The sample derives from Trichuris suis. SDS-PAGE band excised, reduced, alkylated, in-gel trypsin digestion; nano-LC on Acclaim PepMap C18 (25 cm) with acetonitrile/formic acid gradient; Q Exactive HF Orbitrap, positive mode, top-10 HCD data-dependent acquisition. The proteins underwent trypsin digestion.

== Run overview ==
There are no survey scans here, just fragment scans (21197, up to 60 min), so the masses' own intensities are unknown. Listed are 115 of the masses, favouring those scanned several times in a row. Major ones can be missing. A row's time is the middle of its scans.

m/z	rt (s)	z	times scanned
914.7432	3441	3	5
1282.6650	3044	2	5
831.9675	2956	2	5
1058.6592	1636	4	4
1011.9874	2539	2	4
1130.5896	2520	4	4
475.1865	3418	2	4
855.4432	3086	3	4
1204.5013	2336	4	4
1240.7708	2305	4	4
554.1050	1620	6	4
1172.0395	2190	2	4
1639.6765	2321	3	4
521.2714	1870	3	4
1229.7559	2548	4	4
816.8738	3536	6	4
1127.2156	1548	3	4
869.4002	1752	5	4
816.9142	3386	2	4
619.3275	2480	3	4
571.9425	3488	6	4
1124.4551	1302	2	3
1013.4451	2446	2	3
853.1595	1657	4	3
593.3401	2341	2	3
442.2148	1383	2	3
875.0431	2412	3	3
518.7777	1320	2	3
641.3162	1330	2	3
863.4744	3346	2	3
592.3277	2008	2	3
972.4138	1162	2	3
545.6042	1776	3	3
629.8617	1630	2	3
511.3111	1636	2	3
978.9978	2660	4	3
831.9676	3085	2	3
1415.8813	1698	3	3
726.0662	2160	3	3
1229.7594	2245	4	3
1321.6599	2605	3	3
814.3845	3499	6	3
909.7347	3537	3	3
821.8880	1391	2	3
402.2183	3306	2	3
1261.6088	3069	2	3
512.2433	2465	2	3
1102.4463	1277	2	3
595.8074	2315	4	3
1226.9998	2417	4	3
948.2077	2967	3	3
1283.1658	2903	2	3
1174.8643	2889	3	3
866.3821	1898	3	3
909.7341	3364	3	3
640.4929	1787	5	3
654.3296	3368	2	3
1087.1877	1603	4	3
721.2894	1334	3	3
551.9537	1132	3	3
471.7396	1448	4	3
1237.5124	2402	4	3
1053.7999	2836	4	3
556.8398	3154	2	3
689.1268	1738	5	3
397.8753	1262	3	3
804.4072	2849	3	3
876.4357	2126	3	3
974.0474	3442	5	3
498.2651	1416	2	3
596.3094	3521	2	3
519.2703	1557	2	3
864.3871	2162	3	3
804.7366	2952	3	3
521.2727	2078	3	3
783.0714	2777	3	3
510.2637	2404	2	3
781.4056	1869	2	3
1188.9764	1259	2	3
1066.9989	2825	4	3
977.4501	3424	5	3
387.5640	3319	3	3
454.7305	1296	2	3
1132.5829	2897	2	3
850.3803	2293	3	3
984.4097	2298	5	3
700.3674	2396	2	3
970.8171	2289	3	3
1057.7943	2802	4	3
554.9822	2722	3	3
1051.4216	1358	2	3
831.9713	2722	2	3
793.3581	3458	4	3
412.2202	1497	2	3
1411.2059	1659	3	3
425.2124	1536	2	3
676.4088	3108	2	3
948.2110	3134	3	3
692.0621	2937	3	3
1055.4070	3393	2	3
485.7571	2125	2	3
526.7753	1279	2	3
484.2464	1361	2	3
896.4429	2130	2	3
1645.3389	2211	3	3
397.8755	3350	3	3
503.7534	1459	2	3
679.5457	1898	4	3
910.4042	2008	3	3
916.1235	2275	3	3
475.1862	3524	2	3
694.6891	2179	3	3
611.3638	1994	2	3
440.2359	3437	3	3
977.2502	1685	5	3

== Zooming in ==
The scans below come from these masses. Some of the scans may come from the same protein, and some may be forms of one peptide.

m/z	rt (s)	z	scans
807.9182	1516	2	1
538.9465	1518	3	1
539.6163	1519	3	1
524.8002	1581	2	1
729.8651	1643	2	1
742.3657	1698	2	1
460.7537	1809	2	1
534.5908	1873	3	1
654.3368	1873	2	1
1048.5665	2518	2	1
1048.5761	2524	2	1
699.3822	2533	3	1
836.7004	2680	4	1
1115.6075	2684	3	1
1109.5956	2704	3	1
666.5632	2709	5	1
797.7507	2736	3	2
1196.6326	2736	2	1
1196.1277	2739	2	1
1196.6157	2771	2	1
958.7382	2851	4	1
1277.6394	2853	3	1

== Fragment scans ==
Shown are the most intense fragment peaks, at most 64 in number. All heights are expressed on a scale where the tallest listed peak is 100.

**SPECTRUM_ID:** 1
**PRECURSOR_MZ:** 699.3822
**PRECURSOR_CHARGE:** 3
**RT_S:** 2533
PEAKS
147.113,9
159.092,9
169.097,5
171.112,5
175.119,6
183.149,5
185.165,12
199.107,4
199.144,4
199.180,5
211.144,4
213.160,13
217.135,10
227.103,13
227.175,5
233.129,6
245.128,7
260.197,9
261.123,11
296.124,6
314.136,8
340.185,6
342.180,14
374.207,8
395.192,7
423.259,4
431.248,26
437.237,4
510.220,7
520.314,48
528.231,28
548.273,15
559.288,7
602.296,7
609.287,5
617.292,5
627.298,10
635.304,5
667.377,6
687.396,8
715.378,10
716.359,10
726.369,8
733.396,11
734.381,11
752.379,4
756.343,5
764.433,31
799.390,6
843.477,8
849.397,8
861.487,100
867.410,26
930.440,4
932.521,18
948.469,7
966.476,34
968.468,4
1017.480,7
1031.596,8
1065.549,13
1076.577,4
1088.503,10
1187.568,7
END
Identified fragments: 147.113 = y1 +K; 260.197 = y2 +L; 423.259 = y3 +Y; 520.314 = y4 +P; 667.377 = y5 +F; 764.433 = y6 +P; 861.487 = y7 +P; 431.248 = y7^2; 932.521 = y8 +A; 1031.596 = y9 +V; 227.103 = b2 +EP; 340.185 = b3 +L; 437.237 = b4 +P; 752.379 = b7 +ESV; 867.410 = b8 +D; 966.476 = b9 +V; 1065.549 = b10 +V; 374.207 = y6-NH3^2; 548.273 = b5-H2O; 635.304 = b6-H2O; 734.381 = b7-H2O; 849.397 = b8-H2O; 948.469 = b9-H2O; 199.107 = a2; 169.097 = int. AP; 171.112 = int. VA; 183.149 = int. PL-CO; 199.144 = int. VV; 211.144 = int. PL; 217.135 = int. PF-CO; 233.129 = int. PY-CO; 245.128 = int. PF; 261.123 = int. PY; 296.124 = int. PES-H2O; 314.136 = int. PES; 342.180 = int. PPF; 528.231 = int. PESVD; 602.296 = int. PPFPY; 627.298 = int. PESVDV; 715.378 = int. PPFPYL
Match: EPLPESVDVVVAPPFPYLK [99%]

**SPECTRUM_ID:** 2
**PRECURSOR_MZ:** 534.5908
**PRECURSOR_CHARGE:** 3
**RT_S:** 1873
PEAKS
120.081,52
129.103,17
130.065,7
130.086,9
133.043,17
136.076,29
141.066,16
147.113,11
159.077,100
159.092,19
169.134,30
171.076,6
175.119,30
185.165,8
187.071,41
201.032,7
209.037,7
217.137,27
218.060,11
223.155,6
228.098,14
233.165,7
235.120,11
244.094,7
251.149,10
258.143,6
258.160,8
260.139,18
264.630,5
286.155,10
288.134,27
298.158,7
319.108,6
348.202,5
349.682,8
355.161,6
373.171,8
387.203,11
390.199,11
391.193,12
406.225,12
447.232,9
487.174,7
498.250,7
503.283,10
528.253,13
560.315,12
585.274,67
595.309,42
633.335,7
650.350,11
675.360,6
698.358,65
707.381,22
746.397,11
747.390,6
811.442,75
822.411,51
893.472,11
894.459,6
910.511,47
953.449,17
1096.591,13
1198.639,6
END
Identified fragments: 175.119 = y1 +R; 391.193 = y3 +SE; 528.253 = y4 +H; 264.630 = y4^2; 585.274 = y5 +G; 698.358 = y6 +L; 349.682 = y6^2; 811.442 = y7 +I; 406.225 = y7^2; 910.511 = y8 +V; 1096.591 = y9 +W; 187.071 = b2 +DA; 244.094 = b3 +G; 159.077 = a2; 218.060 = int. GC(+57.02); 258.160 = int. WV-CO; 260.139 = int. TW-CO; 286.155 = int. WV; 288.134 = int. TW; 319.108 = int. GC(+57.02)T; 387.203 = int. TWV; 133.043 = imm. C(cam); 159.092 = imm. W
Match: DAGC(+57.02)TWVILGHSER selected as M+1 [99%]

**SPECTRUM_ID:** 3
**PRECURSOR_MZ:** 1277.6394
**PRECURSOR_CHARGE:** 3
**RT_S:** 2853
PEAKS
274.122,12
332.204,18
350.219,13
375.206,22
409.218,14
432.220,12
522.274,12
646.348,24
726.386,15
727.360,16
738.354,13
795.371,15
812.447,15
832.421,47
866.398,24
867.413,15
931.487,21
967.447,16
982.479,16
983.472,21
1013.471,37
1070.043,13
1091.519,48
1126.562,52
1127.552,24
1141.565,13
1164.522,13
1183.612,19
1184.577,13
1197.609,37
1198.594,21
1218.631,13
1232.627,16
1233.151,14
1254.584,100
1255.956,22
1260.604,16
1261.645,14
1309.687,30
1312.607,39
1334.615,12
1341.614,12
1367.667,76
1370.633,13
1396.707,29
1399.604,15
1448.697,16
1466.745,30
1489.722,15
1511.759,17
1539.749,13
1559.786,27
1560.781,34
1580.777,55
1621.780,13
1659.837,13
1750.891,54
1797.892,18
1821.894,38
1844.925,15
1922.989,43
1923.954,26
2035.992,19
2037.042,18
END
Identified fragments: 432.220 = y3 +QER; 646.348 = y5 +TL; 832.421 = y7 +GE; 931.487 = y8 +V; 1091.519 = y9 +C(+57.02); 1254.584 = y10 +Y; 1367.667 = y11 +I; 1466.745 = y12 +V; 1580.777 = y13 +N; 1750.891 = y15 +GL; 1821.894 = y16 +A; 1922.989 = y17 +T; 1797.892 = y33^2; 350.219 = b3 +HVL; 795.371 = b7; 866.398 = b8 +A; 1013.471 = b9 +F; 1126.562 = b10 +I; 1197.609 = b11 +A; 1312.607 = b12 +D; 1232.627 = b24^2; 1448.697 = y12-H2O; 867.413 = y15-NH3^2; 332.204 = b3-H2O
Match: HVLNESDAFIADKVNAALTAGLNVIYC(+57.02)VGETLQER [90%]

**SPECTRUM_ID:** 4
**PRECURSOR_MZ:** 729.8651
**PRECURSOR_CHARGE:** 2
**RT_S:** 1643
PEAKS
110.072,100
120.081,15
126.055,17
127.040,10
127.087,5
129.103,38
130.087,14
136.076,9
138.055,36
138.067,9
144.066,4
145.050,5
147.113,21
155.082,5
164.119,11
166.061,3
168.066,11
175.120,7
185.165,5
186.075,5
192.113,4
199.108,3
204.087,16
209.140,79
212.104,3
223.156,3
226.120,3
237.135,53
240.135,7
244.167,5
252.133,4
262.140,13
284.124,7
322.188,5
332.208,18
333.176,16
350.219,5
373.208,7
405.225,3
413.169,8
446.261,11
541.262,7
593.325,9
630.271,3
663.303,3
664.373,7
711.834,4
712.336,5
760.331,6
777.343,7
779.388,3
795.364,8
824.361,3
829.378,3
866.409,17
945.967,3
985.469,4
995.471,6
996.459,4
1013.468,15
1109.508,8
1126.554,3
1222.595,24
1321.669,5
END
Against scan 3, the neutral mass is about 2372.18 Da lighter. Recurring here: that scan's b3, b7, b8, b9 and b10.
Identified fragments: 147.113 = y1 +K; 262.140 = y2 +D; 333.176 = y3 +A; 446.261 = y4 +I; 593.325 = y5 +F; 664.373 = y6 +A; 779.388 = y7 +D; 995.471 = y9 +ES; 1109.508 = y10 +N; 1222.595 = y11 +L; 1321.669 = y12 +V; 237.135 = b2 +HV; 350.219 = b3 +L; 795.364 = b7; 866.409 = b8 +A; 1013.468 = b9 +F; 1126.554 = b10 +I; 129.103 = y1-H2O; 130.087 = y1-NH3; 332.208 = b3-H2O; 663.303 = b6-NH3; 209.140 = a2; 985.469 = a9; 110.072 = imm. H; 120.081 = imm. F
Match: HVLNESDAFIADK [99%]

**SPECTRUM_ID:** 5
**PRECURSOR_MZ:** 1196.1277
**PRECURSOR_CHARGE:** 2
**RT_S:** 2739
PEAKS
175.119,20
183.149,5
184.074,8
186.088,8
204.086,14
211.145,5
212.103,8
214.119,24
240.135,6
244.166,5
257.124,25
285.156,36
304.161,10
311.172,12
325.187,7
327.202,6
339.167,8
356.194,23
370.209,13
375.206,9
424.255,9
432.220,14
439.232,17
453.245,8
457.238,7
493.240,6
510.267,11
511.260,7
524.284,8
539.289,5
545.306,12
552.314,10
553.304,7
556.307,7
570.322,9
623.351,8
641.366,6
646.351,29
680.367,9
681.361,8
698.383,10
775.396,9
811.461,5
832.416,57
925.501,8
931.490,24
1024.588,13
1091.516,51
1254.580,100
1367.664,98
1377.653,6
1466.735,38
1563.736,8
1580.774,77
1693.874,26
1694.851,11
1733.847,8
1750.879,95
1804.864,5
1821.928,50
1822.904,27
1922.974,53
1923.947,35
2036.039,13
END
Against scan 3, the neutral mass is about 1439.66 Da lighter. The peaks in common include that scan's y9, y10, y11, y12, y13, y15, y16 and y17.
Identified fragments: 175.119 = y1 +R; 304.161 = y2 +E; 432.220 = y3 +Q; 545.306 = y4 +L; 646.351 = y5 +T; 775.396 = y6 +E; 832.416 = y7 +G; 931.490 = y8 +V; 1091.516 = y9 +C(+57.02); 1254.580 = y10 +Y; 1367.664 = y11 +I; 1466.735 = y12 +V; 1580.774 = y13 +N; 1693.874 = y14 +L; 1750.879 = y15 +G; 1821.928 = y16 +A; 1922.974 = y17 +T; 2036.039 = y18 +L; 214.119 = b2 +VN; 285.156 = b3 +A; 356.194 = b4 +A; 570.322 = b6 +LT; 641.366 = b7 +A; 698.383 = b8 +G; 811.461 = b9 +L; 925.501 = b10 +N; 1024.588 = b11 +V; 1563.736 = y13-NH3; 1733.847 = y15-NH3; 339.167 = b4-NH3; 552.314 = b6-H2O; 553.304 = b6-NH3; 623.351 = b7-H2O; 680.367 = b8-H2O; 681.361 = b8-NH3; 186.088 = int. NA; 257.124 = int. NAA; 327.202 = int. LNV; 370.209 = int. NAAL
Match: VNAALTAGLNVIYC(+57.02)VGETLQER [90%]

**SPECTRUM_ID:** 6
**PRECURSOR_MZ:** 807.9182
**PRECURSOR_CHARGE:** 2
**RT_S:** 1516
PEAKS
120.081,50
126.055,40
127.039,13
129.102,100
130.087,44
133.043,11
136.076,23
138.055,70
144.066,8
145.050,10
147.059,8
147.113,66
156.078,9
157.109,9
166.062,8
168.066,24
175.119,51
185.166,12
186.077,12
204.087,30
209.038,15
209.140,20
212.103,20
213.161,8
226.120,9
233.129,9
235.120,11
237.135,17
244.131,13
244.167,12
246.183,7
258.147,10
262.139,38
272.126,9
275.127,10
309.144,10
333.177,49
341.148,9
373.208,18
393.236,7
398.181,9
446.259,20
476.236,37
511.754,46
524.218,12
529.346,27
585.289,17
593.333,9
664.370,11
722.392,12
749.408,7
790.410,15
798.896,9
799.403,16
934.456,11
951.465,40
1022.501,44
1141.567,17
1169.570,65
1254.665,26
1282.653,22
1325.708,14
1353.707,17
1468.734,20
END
Compared with scan 4, this peptide measures about 156.11 Da heavier. Recurring here: scan 4's y1, y2, y3, y4, y5 and y6. Shifted by that mass: scan 4's b2 to 393.236 (b3 here), b7 to 951.465 (b8 here), b8 to 1022.501 (b9 here), b9 to 1169.570 (b10 here), b10 to 1282.653 (b11 here).
Identified fragments: 147.113 = y1 +K; 262.139 = y2 +D; 333.177 = y3 +A; 446.259 = y4 +I; 593.333 = y5 +F; 664.370 = y6 +A; 393.236 = b3 +RHV; 749.408 = b6 +LNE; 951.465 = b8 +SD; 476.236 = b8^2; 1022.501 = b9 +A; 511.754 = b9^2; 1169.570 = b10 +F; 585.289 = b10^2; 1282.653 = b11 +I; 129.102 = y1-H2O; 130.087 = y1-NH3; 244.131 = y2-H2O; 1254.665 = a11; 799.403 = precursor-NH3^2; 185.166 = int. VL-CO; 209.140 = int. HV-CO; 213.161 = int. VL; 237.135 = int. HV; 120.081 = imm. F
Match: RHVLNESDAFIADK [99%]

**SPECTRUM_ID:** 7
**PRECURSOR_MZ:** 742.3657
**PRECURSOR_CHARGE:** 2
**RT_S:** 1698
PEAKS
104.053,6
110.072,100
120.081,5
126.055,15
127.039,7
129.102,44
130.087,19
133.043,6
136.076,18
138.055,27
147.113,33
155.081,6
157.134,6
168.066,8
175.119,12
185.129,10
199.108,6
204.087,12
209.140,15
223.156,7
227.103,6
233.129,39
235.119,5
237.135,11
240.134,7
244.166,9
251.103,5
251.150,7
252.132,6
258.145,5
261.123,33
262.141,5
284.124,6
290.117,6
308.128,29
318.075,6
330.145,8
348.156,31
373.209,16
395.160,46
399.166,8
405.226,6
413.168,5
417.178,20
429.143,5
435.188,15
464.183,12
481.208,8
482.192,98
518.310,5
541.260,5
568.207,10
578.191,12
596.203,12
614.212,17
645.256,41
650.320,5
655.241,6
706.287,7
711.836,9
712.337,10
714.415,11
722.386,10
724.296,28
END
Identified fragments: none
Match: unknown

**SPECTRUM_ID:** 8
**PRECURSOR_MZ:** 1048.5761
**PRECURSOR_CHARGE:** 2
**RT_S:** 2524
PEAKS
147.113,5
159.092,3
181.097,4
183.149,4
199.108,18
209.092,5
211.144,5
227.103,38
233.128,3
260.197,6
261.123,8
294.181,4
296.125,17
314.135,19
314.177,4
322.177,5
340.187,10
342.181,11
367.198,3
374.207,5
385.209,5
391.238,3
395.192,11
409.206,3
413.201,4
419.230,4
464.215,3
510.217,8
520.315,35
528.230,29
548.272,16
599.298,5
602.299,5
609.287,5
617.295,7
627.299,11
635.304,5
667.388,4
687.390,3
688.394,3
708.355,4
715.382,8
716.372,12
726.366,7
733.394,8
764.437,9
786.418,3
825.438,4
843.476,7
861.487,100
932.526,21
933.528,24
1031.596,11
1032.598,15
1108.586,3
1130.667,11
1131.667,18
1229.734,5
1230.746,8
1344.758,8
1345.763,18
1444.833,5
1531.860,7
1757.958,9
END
Same neutral mass as scan 1, in a different charge state and at about the same time. Shared peaks include scan 1's y1, y2, y4, y5, y6, y7, y8 and y9.
Identified fragments: 147.113 = y1 +K; 260.197 = y2 +L; 520.315 = y4 +PY; 667.388 = y5 +F; 764.437 = y6 +P; 861.487 = y7 +P; 932.526 = y8 +A; 1031.596 = y9 +V; 1130.667 = y10 +V; 1229.734 = y11 +V; 1344.758 = y12 +D; 227.103 = b2 +EP; 340.187 = b3 +L; 209.092 = b2-H2O; 322.177 = b3-H2O; 419.230 = b4-H2O; 548.272 = b5-H2O; 635.304 = b6-H2O; 199.108 = a2; 183.149 = int. PL-CO; 211.144 = int. PL; 233.128 = int. PY-CO; 261.123 = int. PY; 296.125 = int. PES-H2O; 314.135 = int. PES; 342.181 = int. PPF; 374.207 = int. PYL; 413.201 = int. PESV; 528.230 = int. PESVD; 602.299 = int. PPFPY; 627.299 = int. PESVDV; 715.382 = int. PPFPYL; 933.528 = y8 M+1
Match: EPLPESVDVVVAPPFPYLK [90%]

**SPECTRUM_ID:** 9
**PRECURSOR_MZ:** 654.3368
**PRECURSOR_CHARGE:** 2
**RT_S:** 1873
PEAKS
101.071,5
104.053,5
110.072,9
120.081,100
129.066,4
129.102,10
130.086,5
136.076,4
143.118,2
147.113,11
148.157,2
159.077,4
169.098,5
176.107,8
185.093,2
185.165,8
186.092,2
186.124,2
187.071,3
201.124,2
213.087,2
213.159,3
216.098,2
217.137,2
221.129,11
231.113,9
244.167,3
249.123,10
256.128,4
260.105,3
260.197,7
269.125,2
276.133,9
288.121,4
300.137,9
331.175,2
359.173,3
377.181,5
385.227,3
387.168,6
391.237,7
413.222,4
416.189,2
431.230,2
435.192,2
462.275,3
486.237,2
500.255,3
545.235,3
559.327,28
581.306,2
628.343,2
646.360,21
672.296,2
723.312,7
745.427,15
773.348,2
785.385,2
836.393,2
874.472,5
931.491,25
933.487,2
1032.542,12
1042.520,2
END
Identified fragments: 147.113 = y1 +K; 260.197 = y2 +L; 391.237 = y3 +M; 462.275 = y4 +A; 559.327 = y5 +P; 646.360 = y6 +S; 745.427 = y7 +V; 874.472 = y8 +E; 931.491 = y9 +G; 1032.542 = y10 +T; 129.066 = b2 +GA; 276.133 = b3 +F; 377.181 = b4 +T; 129.102 = y1-H2O; 130.086 = y1-NH3; 628.343 = y6-H2O; 581.306 = y11-H2O^2; 359.173 = b4-H2O; 416.189 = b5-H2O; 545.235 = b6-H2O; 101.071 = a2; 159.077 = int. TG; 169.098 = int. PA; 185.093 = int. SP; 187.071 = int. GE; 221.129 = int. FT-CO; 231.113 = int. FT-H2O; 249.123 = int. FT; 256.128 = int. SPA; 288.121 = int. TGE; 300.137 = int. PAM; 387.168 = int. SPAM; 413.222 = int. PAML; 104.053 = imm. M; 120.081 = imm. F
Match: GAFTGEVSPAMLK [99%]

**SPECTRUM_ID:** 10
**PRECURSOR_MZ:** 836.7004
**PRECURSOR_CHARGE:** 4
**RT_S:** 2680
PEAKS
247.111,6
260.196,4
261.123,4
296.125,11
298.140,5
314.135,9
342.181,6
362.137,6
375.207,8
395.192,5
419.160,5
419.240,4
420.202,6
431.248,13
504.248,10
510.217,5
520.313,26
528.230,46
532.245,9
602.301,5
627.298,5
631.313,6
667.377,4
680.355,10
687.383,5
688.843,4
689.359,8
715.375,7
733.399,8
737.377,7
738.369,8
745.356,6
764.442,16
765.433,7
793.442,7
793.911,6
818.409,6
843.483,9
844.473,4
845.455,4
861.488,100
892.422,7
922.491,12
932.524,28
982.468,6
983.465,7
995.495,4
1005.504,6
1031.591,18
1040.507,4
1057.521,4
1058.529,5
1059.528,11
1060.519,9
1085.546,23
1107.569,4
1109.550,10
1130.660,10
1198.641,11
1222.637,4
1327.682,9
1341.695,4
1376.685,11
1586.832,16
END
Identified fragments: 260.196 = y2 +LK; 520.313 = y4 +PY; 667.377 = y5 +F; 764.442 = y6 +P; 861.488 = y7 +P; 431.248 = y7^2; 932.524 = y8 +A; 1031.591 = y9 +V; 1130.660 = y10 +V; 247.111 = b2 +M(+15.99)V; 362.137 = b3 +D; 419.160 = b4 +G; 532.245 = b5 +I; 631.313 = b6 +V; 745.356 = b7 +N; 892.422 = b8 +F; 1005.504 = b9 +L; 1376.685 = b12 +NKE; 688.843 = b12^2; 737.377 = b13^2 +P; 1586.832 = b14 +L; 793.911 = b14^2; 1057.521 = b19^2; 298.140 = b3-CH4SO; 504.248 = a5; 261.123 = int. PY; 296.125 = int. PES-H2O; 314.135 = int. PES; 342.181 = int. PPF; 528.230 = int. PESVD; 602.301 = int. PPFPY; 627.298 = int. PESVDV
Match: M(+15.99)VDGIVNFLNKEPLPESVDVVVAPPFPYLK selected as M+1 [99%]

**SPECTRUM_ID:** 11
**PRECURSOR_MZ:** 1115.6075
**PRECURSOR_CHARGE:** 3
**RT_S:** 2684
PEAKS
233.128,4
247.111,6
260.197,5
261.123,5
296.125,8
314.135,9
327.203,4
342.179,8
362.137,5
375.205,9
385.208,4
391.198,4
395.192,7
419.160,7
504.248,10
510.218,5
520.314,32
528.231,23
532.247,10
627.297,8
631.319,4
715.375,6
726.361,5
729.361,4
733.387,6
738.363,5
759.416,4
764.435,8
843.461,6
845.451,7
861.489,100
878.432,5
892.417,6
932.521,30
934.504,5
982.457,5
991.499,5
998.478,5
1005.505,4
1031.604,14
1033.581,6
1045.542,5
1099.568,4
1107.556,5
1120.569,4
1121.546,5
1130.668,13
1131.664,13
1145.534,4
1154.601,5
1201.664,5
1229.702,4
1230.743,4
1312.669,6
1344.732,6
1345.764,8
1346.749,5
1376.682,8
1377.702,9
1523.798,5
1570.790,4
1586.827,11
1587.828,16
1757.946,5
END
Identified fragments: 260.197 = y2 +LK; 520.314 = y4 +PY; 764.435 = y6 +PF; 861.489 = y7 +P; 932.521 = y8 +A; 1031.604 = y9 +V; 1130.668 = y10 +V; 1344.732 = y12 +DV; 247.111 = b2 +M(+15.99)V; 362.137 = b3 +D; 419.160 = b4 +G; 532.247 = b5 +I; 631.319 = b6 +V; 892.417 = b8 +NF; 1005.505 = b9 +L; 1376.682 = b12 +NKE; 1586.827 = b14 +PL; 991.499 = b18-NH3^2; 504.248 = a5; 233.128 = int. PY-CO; 261.123 = int. PY; 296.125 = int. PES-H2O; 314.135 = int. PES; 327.203 = int. IVN; 342.179 = int. PPF; 375.205 = int. NFL; 385.208 = int. VDGI; 528.231 = int. PESVD; 627.297 = int. PESVDV; 1131.664 = y10 M+1; 1587.828 = b14 M+1
Match: M(+15.99)VDGIVNFLNKEPLPESVDVVVAPPFPYLK selected as M+2 [85%]

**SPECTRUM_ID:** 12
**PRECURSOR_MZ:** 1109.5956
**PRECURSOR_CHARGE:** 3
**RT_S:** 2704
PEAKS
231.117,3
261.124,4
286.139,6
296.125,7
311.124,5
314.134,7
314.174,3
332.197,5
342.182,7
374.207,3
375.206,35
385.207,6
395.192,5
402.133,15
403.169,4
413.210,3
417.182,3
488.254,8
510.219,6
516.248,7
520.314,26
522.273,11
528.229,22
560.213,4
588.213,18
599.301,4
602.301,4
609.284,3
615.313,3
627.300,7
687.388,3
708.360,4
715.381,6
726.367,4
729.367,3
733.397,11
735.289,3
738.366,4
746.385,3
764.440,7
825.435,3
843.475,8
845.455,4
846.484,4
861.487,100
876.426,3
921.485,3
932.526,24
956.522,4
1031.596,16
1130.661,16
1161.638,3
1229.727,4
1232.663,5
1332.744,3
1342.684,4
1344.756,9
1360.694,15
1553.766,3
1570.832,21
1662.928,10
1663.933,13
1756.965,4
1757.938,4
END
Relative to scan 8, the neutral mass is about 1230.63 Da heavier. Shared peaks include scan 8's y4, y6, y7, y8, y9, y10, y11 and y12. Shifted by that mass: scan 8's b3 to 1570.832 (b14 here).
Identified fragments: 520.314 = y4; 764.440 = y6 +PF; 861.487 = y7 +P; 932.526 = y8 +A; 1031.596 = y9 +V; 1130.661 = y10 +V; 1229.727 = y11 +V; 1344.756 = y12 +D; 1756.965 = y16; 231.117 = b2 +MV; 403.169 = b4 +DG; 516.248 = b5 +I; 615.313 = b6 +V; 729.367 = b7 +N; 876.426 = b8 +F; 1360.694 = b12; 1570.832 = b14 +PL; 374.207 = y6-NH3^2; 1342.684 = b12-H2O; 825.435 = b15-H2O^2; 488.254 = a5; 261.124 = int. PY; 286.139 = int. DGI; 296.125 = int. PES-H2O; 314.134 = int. PES; 314.174 = int. VDV; 342.182 = int. PPF; 375.206 = int. NFL; 385.207 = int. VDGI; 528.229 = int. PESVD; 602.301 = int. PPFPY; 627.300 = int. PESVDV; 715.381 = int. PPFPYL
Match: MVDGIVNFLNKEPLPESVDVVVAPPFPYLK [99%]

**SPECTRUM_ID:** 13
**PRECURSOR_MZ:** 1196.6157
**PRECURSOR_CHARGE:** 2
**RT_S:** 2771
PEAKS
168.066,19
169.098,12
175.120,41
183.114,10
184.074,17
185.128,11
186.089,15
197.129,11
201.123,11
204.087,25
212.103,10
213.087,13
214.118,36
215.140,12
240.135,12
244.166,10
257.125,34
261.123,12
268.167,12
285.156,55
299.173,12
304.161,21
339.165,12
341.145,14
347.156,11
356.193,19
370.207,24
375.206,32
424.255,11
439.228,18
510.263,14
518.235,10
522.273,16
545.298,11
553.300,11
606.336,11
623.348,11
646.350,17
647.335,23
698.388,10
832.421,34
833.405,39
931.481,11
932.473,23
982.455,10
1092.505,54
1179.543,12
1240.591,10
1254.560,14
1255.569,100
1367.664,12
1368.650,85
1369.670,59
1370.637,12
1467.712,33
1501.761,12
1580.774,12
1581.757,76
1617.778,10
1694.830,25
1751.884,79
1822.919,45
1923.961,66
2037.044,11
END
Relative to scan 5, this peptide measures about 0.98 Da heavier. The peaks in common include that scan's b2, b3, b4, b8, y1 and y2. Shifted by that mass: that scan's y5 to 647.335, y7 to 833.405, y8 to 932.473, y9 to 1092.505, y10 to 1255.569.
Identified fragments: 175.120 = y1 +R; 304.161 = y2 +E; 647.335 = y5 +TLQ(+0.98); 833.405 = y7 +GE; 932.473 = y8 +V; 1092.505 = y9 +C(+57.02); 1255.569 = y10 +Y; 1368.650 = y11 +I; 1467.712 = y12 +V; 1581.757 = y13 +N; 1694.830 = y14 +L; 1751.884 = y15 +G; 1822.919 = y16 +A; 1923.961 = y17 +T; 2037.044 = y18 +L; 214.118 = b2 +VN; 285.156 = b3 +A; 356.193 = b4 +A; 698.388 = b8; 339.165 = b4-NH3; 553.300 = b6-NH3; 623.348 = b7-H2O; 185.128 = int. AL; 186.089 = int. NA; 197.129 = int. LT-H2O; 215.140 = int. LT; 257.125 = int. NAA; 370.207 = int. NAAL
Match: VNAALTAGLNVIYC(+57.02)VGETLQ(+0.98)ER [85%]

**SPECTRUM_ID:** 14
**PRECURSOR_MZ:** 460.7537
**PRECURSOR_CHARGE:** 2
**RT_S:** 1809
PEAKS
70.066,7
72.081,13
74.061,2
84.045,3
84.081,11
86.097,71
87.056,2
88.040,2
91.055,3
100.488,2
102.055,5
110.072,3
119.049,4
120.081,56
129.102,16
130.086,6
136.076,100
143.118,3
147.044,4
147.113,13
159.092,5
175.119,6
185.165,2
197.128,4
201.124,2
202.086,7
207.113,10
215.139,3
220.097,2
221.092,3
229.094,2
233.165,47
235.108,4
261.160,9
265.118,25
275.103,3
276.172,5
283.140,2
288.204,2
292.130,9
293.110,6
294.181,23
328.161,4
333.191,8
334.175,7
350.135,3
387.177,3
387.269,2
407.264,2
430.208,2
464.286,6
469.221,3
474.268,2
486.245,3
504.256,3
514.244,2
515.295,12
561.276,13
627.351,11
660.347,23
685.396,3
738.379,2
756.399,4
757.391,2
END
Identified fragments: 147.113 = y1 +K; 333.191 = y2 +W; 504.256 = y4 +GN; 561.276 = y5 +G; 660.347 = y6 +V; 261.160 = b2 +FI; 474.268 = b5 +VGG; 129.102 = y1-H2O; 130.086 = y1-NH3; 430.208 = y3-NH3; 486.245 = y4-H2O; 756.399 = y7-NH3; 233.165 = a2; 229.094 = int. GGN; 328.161 = int. VGGN; 72.081 = imm. V; 84.081 = imm. K-NH3; 86.097 = imm. L/I; 87.056 = imm. N; 120.081 = imm. F; 159.092 = imm. W
Match: FIVGGNWK [99%]

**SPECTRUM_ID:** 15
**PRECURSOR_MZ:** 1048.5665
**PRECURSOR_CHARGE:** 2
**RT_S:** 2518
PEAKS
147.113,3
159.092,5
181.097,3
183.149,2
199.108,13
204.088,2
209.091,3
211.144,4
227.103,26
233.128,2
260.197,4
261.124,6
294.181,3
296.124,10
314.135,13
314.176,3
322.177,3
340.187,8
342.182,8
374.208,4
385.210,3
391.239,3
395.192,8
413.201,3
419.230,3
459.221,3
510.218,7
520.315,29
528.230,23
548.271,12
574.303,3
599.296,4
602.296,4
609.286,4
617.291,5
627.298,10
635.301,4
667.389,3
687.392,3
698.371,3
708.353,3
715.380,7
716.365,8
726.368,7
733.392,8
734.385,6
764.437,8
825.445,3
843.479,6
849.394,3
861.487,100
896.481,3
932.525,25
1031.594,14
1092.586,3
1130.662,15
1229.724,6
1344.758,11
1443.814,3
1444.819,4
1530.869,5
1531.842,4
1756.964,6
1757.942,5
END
The same neutral mass as scan 1, in a different charge state and at about the same time. Recurring here: that scan's y1, y2, y4, y5, y6, y7, y8 and y9.
Identified fragments: 147.113 = y1 +K; 260.197 = y2 +L; 520.315 = y4 +PY; 667.389 = y5 +F; 764.437 = y6 +P; 861.487 = y7 +P; 932.525 = y8 +A; 1031.594 = y9 +V; 1130.662 = y10 +V; 1229.724 = y11 +V; 1344.758 = y12 +D; 1443.814 = y13 +V; 1530.869 = y14 +S; 1756.964 = y16 +PE; 227.103 = b2 +EP; 340.187 = b3 +L; 209.091 = b2-H2O; 322.177 = b3-H2O; 419.230 = b4-H2O; 548.271 = b5-H2O; 635.301 = b6-H2O; 849.394 = b8-H2O; 199.108 = a2; 183.149 = int. PL-CO; 211.144 = int. PL; 233.128 = int. PY-CO; 261.124 = int. PY; 296.124 = int. PES-H2O; 314.135 = int. PES; 342.182 = int. PPF; 374.208 = int. PYL; 413.201 = int. PESV; 528.230 = int. PESVD; 602.296 = int. PPFPY; 627.298 = int. PESVDV; 715.380 = int. PPFPYL; 1444.819 = y13 M+1
Match: EPLPESVDVVVAPPFPYLK [99%]

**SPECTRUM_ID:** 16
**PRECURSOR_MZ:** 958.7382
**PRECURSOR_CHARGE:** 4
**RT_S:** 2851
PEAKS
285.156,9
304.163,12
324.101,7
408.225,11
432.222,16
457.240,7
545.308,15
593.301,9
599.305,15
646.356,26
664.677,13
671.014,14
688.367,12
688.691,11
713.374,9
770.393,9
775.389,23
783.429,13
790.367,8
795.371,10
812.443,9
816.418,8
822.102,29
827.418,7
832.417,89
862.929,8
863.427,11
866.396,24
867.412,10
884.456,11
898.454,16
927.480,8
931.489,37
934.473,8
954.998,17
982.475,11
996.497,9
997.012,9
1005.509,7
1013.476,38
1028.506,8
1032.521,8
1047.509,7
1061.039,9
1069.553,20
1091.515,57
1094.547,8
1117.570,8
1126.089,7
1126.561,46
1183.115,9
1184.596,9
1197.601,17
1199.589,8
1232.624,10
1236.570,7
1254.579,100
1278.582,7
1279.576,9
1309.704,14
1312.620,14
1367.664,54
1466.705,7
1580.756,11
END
Identified fragments: 304.163 = y2 +ER; 432.222 = y3 +Q; 545.308 = y4 +L; 646.356 = y5 +T; 775.389 = y6 +E; 832.417 = y7 +G; 931.489 = y8 +V; 1091.515 = y9 +C(+57.02); 1254.579 = y10 +Y; 1367.664 = y11 +I; 1466.705 = y12 +V; 1580.756 = y13 +N; 593.301 = b5; 795.371 = b7 +SD; 866.396 = b8 +A; 1013.476 = b9 +F; 1126.561 = b10 +I; 1197.601 = b11 +A; 599.305 = b11^2; 1312.620 = b12 +D; 770.393 = b14^2 +KV; 827.418 = b15^2 +N; 862.929 = b16^2 +A; 898.454 = b17^2 +A; 954.998 = b18^2 +L; 1005.509 = b19^2 +T; 1069.553 = b21^2 +AG; 713.374 = b21^3; 1126.089 = b22^2 +L; 1183.115 = b23^2 +N; 1232.624 = b24^2 +V; 822.102 = b24^3; 457.240 = y8-H2O^2; 1236.570 = y10-H2O; 996.497 = b19-H2O^2; 997.012 = b19-NH3^2; 1032.521 = b20-NH3^2; 1061.039 = b21-NH3^2; 1117.570 = b22-NH3^2; 285.156 = int. VNA; 324.101 = int. YC(+57.02); 863.427 = b16^2 M+1
Match: HVLNESDAFIADKVNAALTAGLNVIYC(+57.02)VGETLQER selected as M+1 [95%]

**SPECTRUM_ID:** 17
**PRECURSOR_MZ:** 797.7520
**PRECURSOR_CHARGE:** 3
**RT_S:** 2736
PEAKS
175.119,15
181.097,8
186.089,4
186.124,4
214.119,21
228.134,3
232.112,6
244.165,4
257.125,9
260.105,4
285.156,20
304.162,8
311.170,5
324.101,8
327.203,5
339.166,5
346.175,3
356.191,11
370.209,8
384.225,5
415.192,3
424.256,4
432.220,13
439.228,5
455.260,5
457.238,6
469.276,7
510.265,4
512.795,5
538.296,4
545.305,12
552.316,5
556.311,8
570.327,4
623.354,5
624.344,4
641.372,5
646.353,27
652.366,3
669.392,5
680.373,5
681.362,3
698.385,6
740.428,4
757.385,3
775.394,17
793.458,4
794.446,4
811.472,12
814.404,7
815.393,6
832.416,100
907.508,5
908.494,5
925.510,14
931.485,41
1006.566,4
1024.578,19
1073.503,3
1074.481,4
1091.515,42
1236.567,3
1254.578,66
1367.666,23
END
Same neutral mass as scan 5, in a different charge state and at about the same time. Recurring here: scan 5's y4, y5, y6, y7, y8, y9, y10 and y11.
Identified fragments: 175.119 = y1 +R; 304.162 = y2 +E; 432.220 = y3 +Q; 545.305 = y4 +L; 646.353 = y5 +T; 775.394 = y6 +E; 832.416 = y7 +G; 931.485 = y8 +V; 1091.515 = y9 +C(+57.02); 1254.578 = y10 +Y; 1367.666 = y11 +I; 214.119 = b2 +VN; 285.156 = b3 +A; 356.191 = b4 +A; 469.276 = b5 +L; 570.327 = b6 +T; 698.385 = b8 +AG; 811.472 = b9 +L; 925.510 = b10 +N; 1024.578 = b11 +V; 415.192 = y3-NH3; 757.385 = y6-H2O; 814.404 = y7-H2O; 815.393 = y7-NH3; 457.238 = y8-H2O^2; 1073.503 = y9-H2O; 1074.481 = y9-NH3; 1236.567 = y10-H2O; 339.166 = b4-NH3; 552.316 = b6-H2O; 623.354 = b7-H2O; 680.373 = b8-H2O; 681.362 = b8-NH3; 793.458 = b9-H2O; 794.446 = b9-NH3; 907.508 = b10-H2O; 1006.566 = b11-H2O; 186.124 = a2; 186.089 = int. NA; 228.134 = int. LN; 232.112 = int. C(+57.02)V-CO; 257.125 = int. NAA; 260.105 = int. C(+57.02)V; 324.101 = int. YC(+57.02); 327.203 = int. LNV; 370.209 = int. NAAL; 384.225 = int. GLNV
Match: VNAALTAGLNVIYC(+57.02)VGETLQER [99%]

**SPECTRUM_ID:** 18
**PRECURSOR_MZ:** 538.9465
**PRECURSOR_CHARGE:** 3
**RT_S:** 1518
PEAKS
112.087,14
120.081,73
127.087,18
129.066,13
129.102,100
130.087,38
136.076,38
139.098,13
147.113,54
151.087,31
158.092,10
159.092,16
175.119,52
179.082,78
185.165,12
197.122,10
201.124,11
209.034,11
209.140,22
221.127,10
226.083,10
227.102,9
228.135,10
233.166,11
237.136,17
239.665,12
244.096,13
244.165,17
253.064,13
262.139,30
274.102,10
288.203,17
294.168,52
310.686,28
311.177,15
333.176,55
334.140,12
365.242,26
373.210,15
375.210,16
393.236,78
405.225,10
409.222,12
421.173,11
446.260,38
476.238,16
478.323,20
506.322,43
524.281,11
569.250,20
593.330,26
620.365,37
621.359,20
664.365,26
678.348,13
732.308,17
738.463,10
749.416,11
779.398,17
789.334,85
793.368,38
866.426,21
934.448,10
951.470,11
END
Same neutral mass as scan 6, at another charge and at about the same time. Shared peaks include scan 6's b8, b8^2, y1, y2, y3, y4, y5 and y6.
Identified fragments: 147.113 = y1 +K; 262.139 = y2 +D; 333.176 = y3 +A; 446.260 = y4 +I; 593.330 = y5 +F; 664.365 = y6 +A; 779.398 = y7 +D; 866.426 = y8 +S; 294.168 = b2 +RH; 393.236 = b3 +V; 197.122 = b3^2; 506.322 = b4 +L; 620.365 = b5 +N; 310.686 = b5^2; 749.416 = b6 +E; 375.210 = b6^2; 951.470 = b8 +SD; 476.238 = b8^2; 129.102 = y1-H2O; 130.087 = y1-NH3; 934.448 = b8-NH3; 365.242 = a3; 478.323 = a4; 209.140 = int. HV-CO; 228.135 = int. LN; 237.136 = int. HV; 274.102 = int. SDA; 334.140 = int. DAF; 421.173 = int. SDAF; 112.087 = imm. R-NH3; 120.081 = imm. F
Match: RHVLNESDAFIADK [99%]

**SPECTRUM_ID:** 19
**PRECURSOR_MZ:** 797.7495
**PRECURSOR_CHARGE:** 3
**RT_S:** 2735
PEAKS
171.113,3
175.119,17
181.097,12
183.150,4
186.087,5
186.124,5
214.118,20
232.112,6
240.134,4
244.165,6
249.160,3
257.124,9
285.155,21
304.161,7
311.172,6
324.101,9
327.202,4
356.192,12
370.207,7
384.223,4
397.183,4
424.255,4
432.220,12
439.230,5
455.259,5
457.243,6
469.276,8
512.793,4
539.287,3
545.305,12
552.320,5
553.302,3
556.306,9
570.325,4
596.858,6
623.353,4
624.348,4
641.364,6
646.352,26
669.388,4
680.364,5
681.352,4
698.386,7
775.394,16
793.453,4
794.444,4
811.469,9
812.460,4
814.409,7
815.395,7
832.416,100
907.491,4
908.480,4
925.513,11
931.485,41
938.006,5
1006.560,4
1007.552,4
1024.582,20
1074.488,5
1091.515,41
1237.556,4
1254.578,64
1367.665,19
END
The same precursor as scan 17 and at about the same time. Shared peaks include that scan's y4, y5, y6, y7, y8, y9, y10 and y11.
Identified fragments: 175.119 = y1 +R; 304.161 = y2 +E; 432.220 = y3 +Q; 545.305 = y4 +L; 646.352 = y5 +T; 775.394 = y6 +E; 832.416 = y7 +G; 931.485 = y8 +V; 1091.515 = y9 +C(+57.02); 1254.578 = y10 +Y; 1367.665 = y11 +I; 214.118 = b2 +VN; 285.155 = b3 +A; 356.192 = b4 +A; 469.276 = b5 +L; 570.325 = b6 +T; 641.364 = b7 +A; 698.386 = b8 +G; 811.469 = b9 +L; 925.513 = b10 +N; 1024.582 = b11 +V; 814.409 = y7-H2O; 815.395 = y7-NH3; 457.243 = y8-H2O^2; 1074.488 = y9-NH3; 1237.556 = y10-NH3; 552.320 = b6-H2O; 553.302 = b6-NH3; 623.353 = b7-H2O; 681.352 = b8-NH3; 793.453 = b9-H2O; 794.444 = b9-NH3; 907.491 = b10-H2O; 908.480 = b10-NH3; 1006.560 = b11-H2O; 1007.552 = b11-NH3; 186.124 = a2; 171.113 = int. GL; 186.087 = int. NA; 257.124 = int. NAA; 324.101 = int. YC(+57.02); 327.202 = int. LNV; 370.207 = int. NAAL; 384.223 = int. GLNV
Match: VNAALTAGLNVIYC(+57.02)VGETLQER [99%]

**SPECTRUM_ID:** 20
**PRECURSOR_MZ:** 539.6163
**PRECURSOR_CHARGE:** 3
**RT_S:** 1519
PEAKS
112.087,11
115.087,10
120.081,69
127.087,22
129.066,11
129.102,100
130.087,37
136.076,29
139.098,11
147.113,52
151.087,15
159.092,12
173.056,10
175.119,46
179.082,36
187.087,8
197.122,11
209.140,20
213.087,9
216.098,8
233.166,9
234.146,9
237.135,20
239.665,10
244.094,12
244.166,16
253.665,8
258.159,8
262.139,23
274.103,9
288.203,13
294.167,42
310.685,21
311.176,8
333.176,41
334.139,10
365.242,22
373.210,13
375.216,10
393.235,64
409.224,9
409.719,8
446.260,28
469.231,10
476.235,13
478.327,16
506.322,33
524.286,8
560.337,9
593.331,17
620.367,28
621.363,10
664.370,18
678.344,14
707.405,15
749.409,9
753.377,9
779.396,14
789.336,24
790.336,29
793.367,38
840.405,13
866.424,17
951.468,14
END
Identified fragments: 147.113 = y1 +K; 262.139 = y2 +D; 333.176 = y3 +A; 446.260 = y4 +I; 593.331 = y5 +F; 664.370 = y6 +A; 779.396 = y7 +D; 866.424 = y8 +S; 294.167 = b2 +RH; 393.235 = b3 +V; 197.122 = b3^2; 506.322 = b4 +L; 253.665 = b4^2; 620.367 = b5 +N; 310.685 = b5^2; 749.409 = b6 +E; 951.468 = b8 +SD; 476.235 = b8^2; 129.102 = y1-H2O; 130.087 = y1-NH3; 409.719 = b7-H2O^2; 365.242 = a3; 478.327 = a4; 209.140 = int. HV-CO; 216.098 = int. NE-CO; 237.135 = int. HV; 244.094 = int. NE; 274.103 = int. SDA; 334.139 = int. DAF; 112.087 = imm. R-NH3; 120.081 = imm. F
Match: RHVLNESDAFIADK selected as M+2 [99%]

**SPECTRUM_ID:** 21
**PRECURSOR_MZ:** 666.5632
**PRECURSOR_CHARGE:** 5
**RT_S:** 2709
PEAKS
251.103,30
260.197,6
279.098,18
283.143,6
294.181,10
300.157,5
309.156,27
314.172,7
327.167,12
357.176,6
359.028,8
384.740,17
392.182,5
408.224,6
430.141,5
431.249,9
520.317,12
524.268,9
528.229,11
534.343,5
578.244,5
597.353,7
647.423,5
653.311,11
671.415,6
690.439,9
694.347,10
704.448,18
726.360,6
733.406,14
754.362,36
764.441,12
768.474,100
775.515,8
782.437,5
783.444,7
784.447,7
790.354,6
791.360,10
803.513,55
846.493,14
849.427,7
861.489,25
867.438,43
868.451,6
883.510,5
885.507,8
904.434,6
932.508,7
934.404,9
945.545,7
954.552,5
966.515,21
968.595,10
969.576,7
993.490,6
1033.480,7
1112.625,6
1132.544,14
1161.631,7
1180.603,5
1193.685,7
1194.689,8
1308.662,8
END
Identified fragments: 260.197 = y2 +LK; 520.317 = y4 +PY; 764.441 = y6 +PF; 861.489 = y7 +P; 431.249 = y7^2; 1112.625 = y20^2
Match: MVDGIVNFLNKEPLPESVDVVVAPPFPYLK selected as M+2 [55%]

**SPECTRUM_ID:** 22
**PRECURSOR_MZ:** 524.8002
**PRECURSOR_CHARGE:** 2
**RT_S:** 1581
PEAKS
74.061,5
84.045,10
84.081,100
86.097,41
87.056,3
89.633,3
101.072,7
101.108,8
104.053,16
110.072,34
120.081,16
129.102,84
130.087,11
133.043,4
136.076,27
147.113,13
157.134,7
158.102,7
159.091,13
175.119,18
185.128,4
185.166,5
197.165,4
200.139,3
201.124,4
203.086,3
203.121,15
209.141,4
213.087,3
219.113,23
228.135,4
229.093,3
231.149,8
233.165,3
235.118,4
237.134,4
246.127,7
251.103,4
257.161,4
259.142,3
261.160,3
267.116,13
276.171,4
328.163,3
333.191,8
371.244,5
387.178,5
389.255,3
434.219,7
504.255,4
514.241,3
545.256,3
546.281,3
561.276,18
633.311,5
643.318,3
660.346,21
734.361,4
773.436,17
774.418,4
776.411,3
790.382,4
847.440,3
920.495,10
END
Relative to scan 14, this peptide measures about 128.09 Da heavier. Shared peaks include scan 14's y1, y2, y4, y5 and y6. Shifted by that mass: scan 14's b2 to 389.255 (b3 here).
Identified fragments: 147.113 = y1 +K; 333.191 = y2 +W; 504.255 = y4 +GN; 561.276 = y5 +G; 660.346 = y6 +V; 773.436 = y7 +I; 920.495 = y8 +F; 276.171 = b2 +KF; 389.255 = b3 +I; 129.102 = y1-H2O; 130.087 = y1-NH3; 643.318 = y6-NH3; 259.142 = b2-NH3; 371.244 = b3-H2O; 101.108 = a1; 229.093 = int. GGN; 328.163 = int. VGGN; 84.081 = imm. K-NH3; 86.097 = imm. L/I; 87.056 = imm. N; 120.081 = imm. F; 159.091 = imm. W
Match: KFIVGGNWK [99%]

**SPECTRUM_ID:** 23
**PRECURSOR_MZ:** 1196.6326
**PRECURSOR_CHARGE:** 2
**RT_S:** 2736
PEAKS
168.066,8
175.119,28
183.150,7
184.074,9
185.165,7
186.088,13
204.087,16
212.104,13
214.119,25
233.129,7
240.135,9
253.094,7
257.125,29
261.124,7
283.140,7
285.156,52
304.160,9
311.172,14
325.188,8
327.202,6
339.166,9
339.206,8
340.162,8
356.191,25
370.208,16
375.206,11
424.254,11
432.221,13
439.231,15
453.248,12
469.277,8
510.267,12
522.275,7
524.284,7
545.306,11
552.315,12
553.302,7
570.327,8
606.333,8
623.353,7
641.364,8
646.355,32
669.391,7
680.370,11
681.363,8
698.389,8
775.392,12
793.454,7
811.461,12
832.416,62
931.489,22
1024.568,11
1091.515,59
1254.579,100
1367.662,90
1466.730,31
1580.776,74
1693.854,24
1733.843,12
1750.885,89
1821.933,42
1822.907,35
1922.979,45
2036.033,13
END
Identified fragments: 175.119 = y1 +R; 304.160 = y2 +E; 432.221 = y3 +Q; 545.306 = y4 +L; 646.355 = y5 +T; 775.392 = y6 +E; 832.416 = y7 +G; 931.489 = y8 +V; 1091.515 = y9 +C(+57.02); 1254.579 = y10 +Y; 1367.662 = y11 +I; 1466.730 = y12 +V; 1580.776 = y13 +N; 1693.854 = y14 +L; 1750.885 = y15 +G; 1821.933 = y16 +A; 1922.979 = y17 +T; 2036.033 = y18 +L; 214.119 = b2 +VN; 285.156 = b3 +A; 356.191 = b4 +A; 469.277 = b5 +L; 570.327 = b6 +T; 641.364 = b7 +A; 698.389 = b8 +G; 811.461 = b9 +L; 1024.568 = b11 +NV; 1733.843 = y15-NH3; 339.166 = b4-NH3; 552.315 = b6-H2O; 553.302 = b6-NH3; 623.353 = b7-H2O; 680.370 = b8-H2O; 681.363 = b8-NH3; 793.454 = b9-H2O; 186.088 = int. NA; 257.125 = int. NAA; 327.202 = int. LNV; 370.208 = int. NAAL
Match: VNAALTAGLNVIYC(+57.02)VGETLQER selected as M+1 [99%]

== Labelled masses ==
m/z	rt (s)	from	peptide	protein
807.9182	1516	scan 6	RHVLNESDAFIADK	Triosephosphate isomerase (A0A085NRR9)
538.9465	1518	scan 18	RHVLNESDAFIADK	Triosephosphate isomerase (A0A085NRR9)
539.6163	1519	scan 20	RHVLNESDAFIADK selected as M+2	Triosephosphate isomerase (A0A085NRR9)
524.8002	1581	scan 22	KFIVGGNWK	Triosephosphate isomerase (A0A085NRR9)
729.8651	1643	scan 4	HVLNESDAFIADK	Triosephosphate isomerase (A0A085NRR9)
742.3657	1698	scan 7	not assigned	-
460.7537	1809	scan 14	FIVGGNWK	Triosephosphate isomerase (A0A085NRR9)
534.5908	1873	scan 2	DAGC(+57.02)TWVILGHSER selected as M+1	Triosephosphate isomerase (A0A085NRR9)
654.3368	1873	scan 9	GAFTGEVSPAMLK	Triosephosphate isomerase (A0A085NRR9)
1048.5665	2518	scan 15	EPLPESVDVVVAPPFPYLK	Triosephosphate isomerase (A0A085NRR9)
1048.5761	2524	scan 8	EPLPESVDVVVAPPFPYLK	Triosephosphate isomerase (A0A085NRR9)
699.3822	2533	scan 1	EPLPESVDVVVAPPFPYLK	Triosephosphate isomerase (A0A085NRR9)
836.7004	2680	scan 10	M(+15.99)VDGIVNFLNKEPLPESVDVVVAPPFPYLK selected as M+1	Triosephosphate isomerase (A0A085NRR9)
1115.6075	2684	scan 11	M(+15.99)VDGIVNFLNKEPLPESVDVVVAPPFPYLK selected as M+2	Triosephosphate isomerase (A0A085NRR9)
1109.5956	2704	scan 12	MVDGIVNFLNKEPLPESVDVVVAPPFPYLK	Triosephosphate isomerase (A0A085NRR9)
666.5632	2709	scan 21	MVDGIVNFLNKEPLPESVDVVVAPPFPYLK selected as M+2 (uncertain)	Triosephosphate isomerase (A0A085NRR9), if the peptide is right
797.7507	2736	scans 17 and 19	VNAALTAGLNVIYC(+57.02)VGETLQER	Triosephosphate isomerase (A0A085NRR9)
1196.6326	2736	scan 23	VNAALTAGLNVIYC(+57.02)VGETLQER selected as M+1	Triosephosphate isomerase (A0A085NRR9)
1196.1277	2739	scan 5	VNAALTAGLNVIYC(+57.02)VGETLQER	Triosephosphate isomerase (A0A085NRR9)
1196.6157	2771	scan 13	VNAALTAGLNVIYC(+57.02)VGETLQ(+0.98)ER	Triosephosphate isomerase (A0A085NRR9)
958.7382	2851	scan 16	HVLNESDAFIADKVNAALTAGLNVIYC(+57.02)VGETLQER selected as M+1	Triosephosphate isomerase (A0A085NRR9)
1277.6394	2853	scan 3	HVLNESDAFIADKVNAALTAGLNVIYC(+57.02)VGETLQER	Triosephosphate isomerase (A0A085NRR9)

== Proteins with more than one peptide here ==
- Scans 1, 2, 3, 4, 5, 6, 8, 9, 10, 11, 12, 13, 14, 15, 16, 17, 18, 19, 20, 22 and 23: 10 peptides of Triosephosphate isomerase (M513_01417, A0A085NRR9). These scans cover residues 5-13, 20-49 and 72-134 of its 248 residues. Scan 21 may belong here too.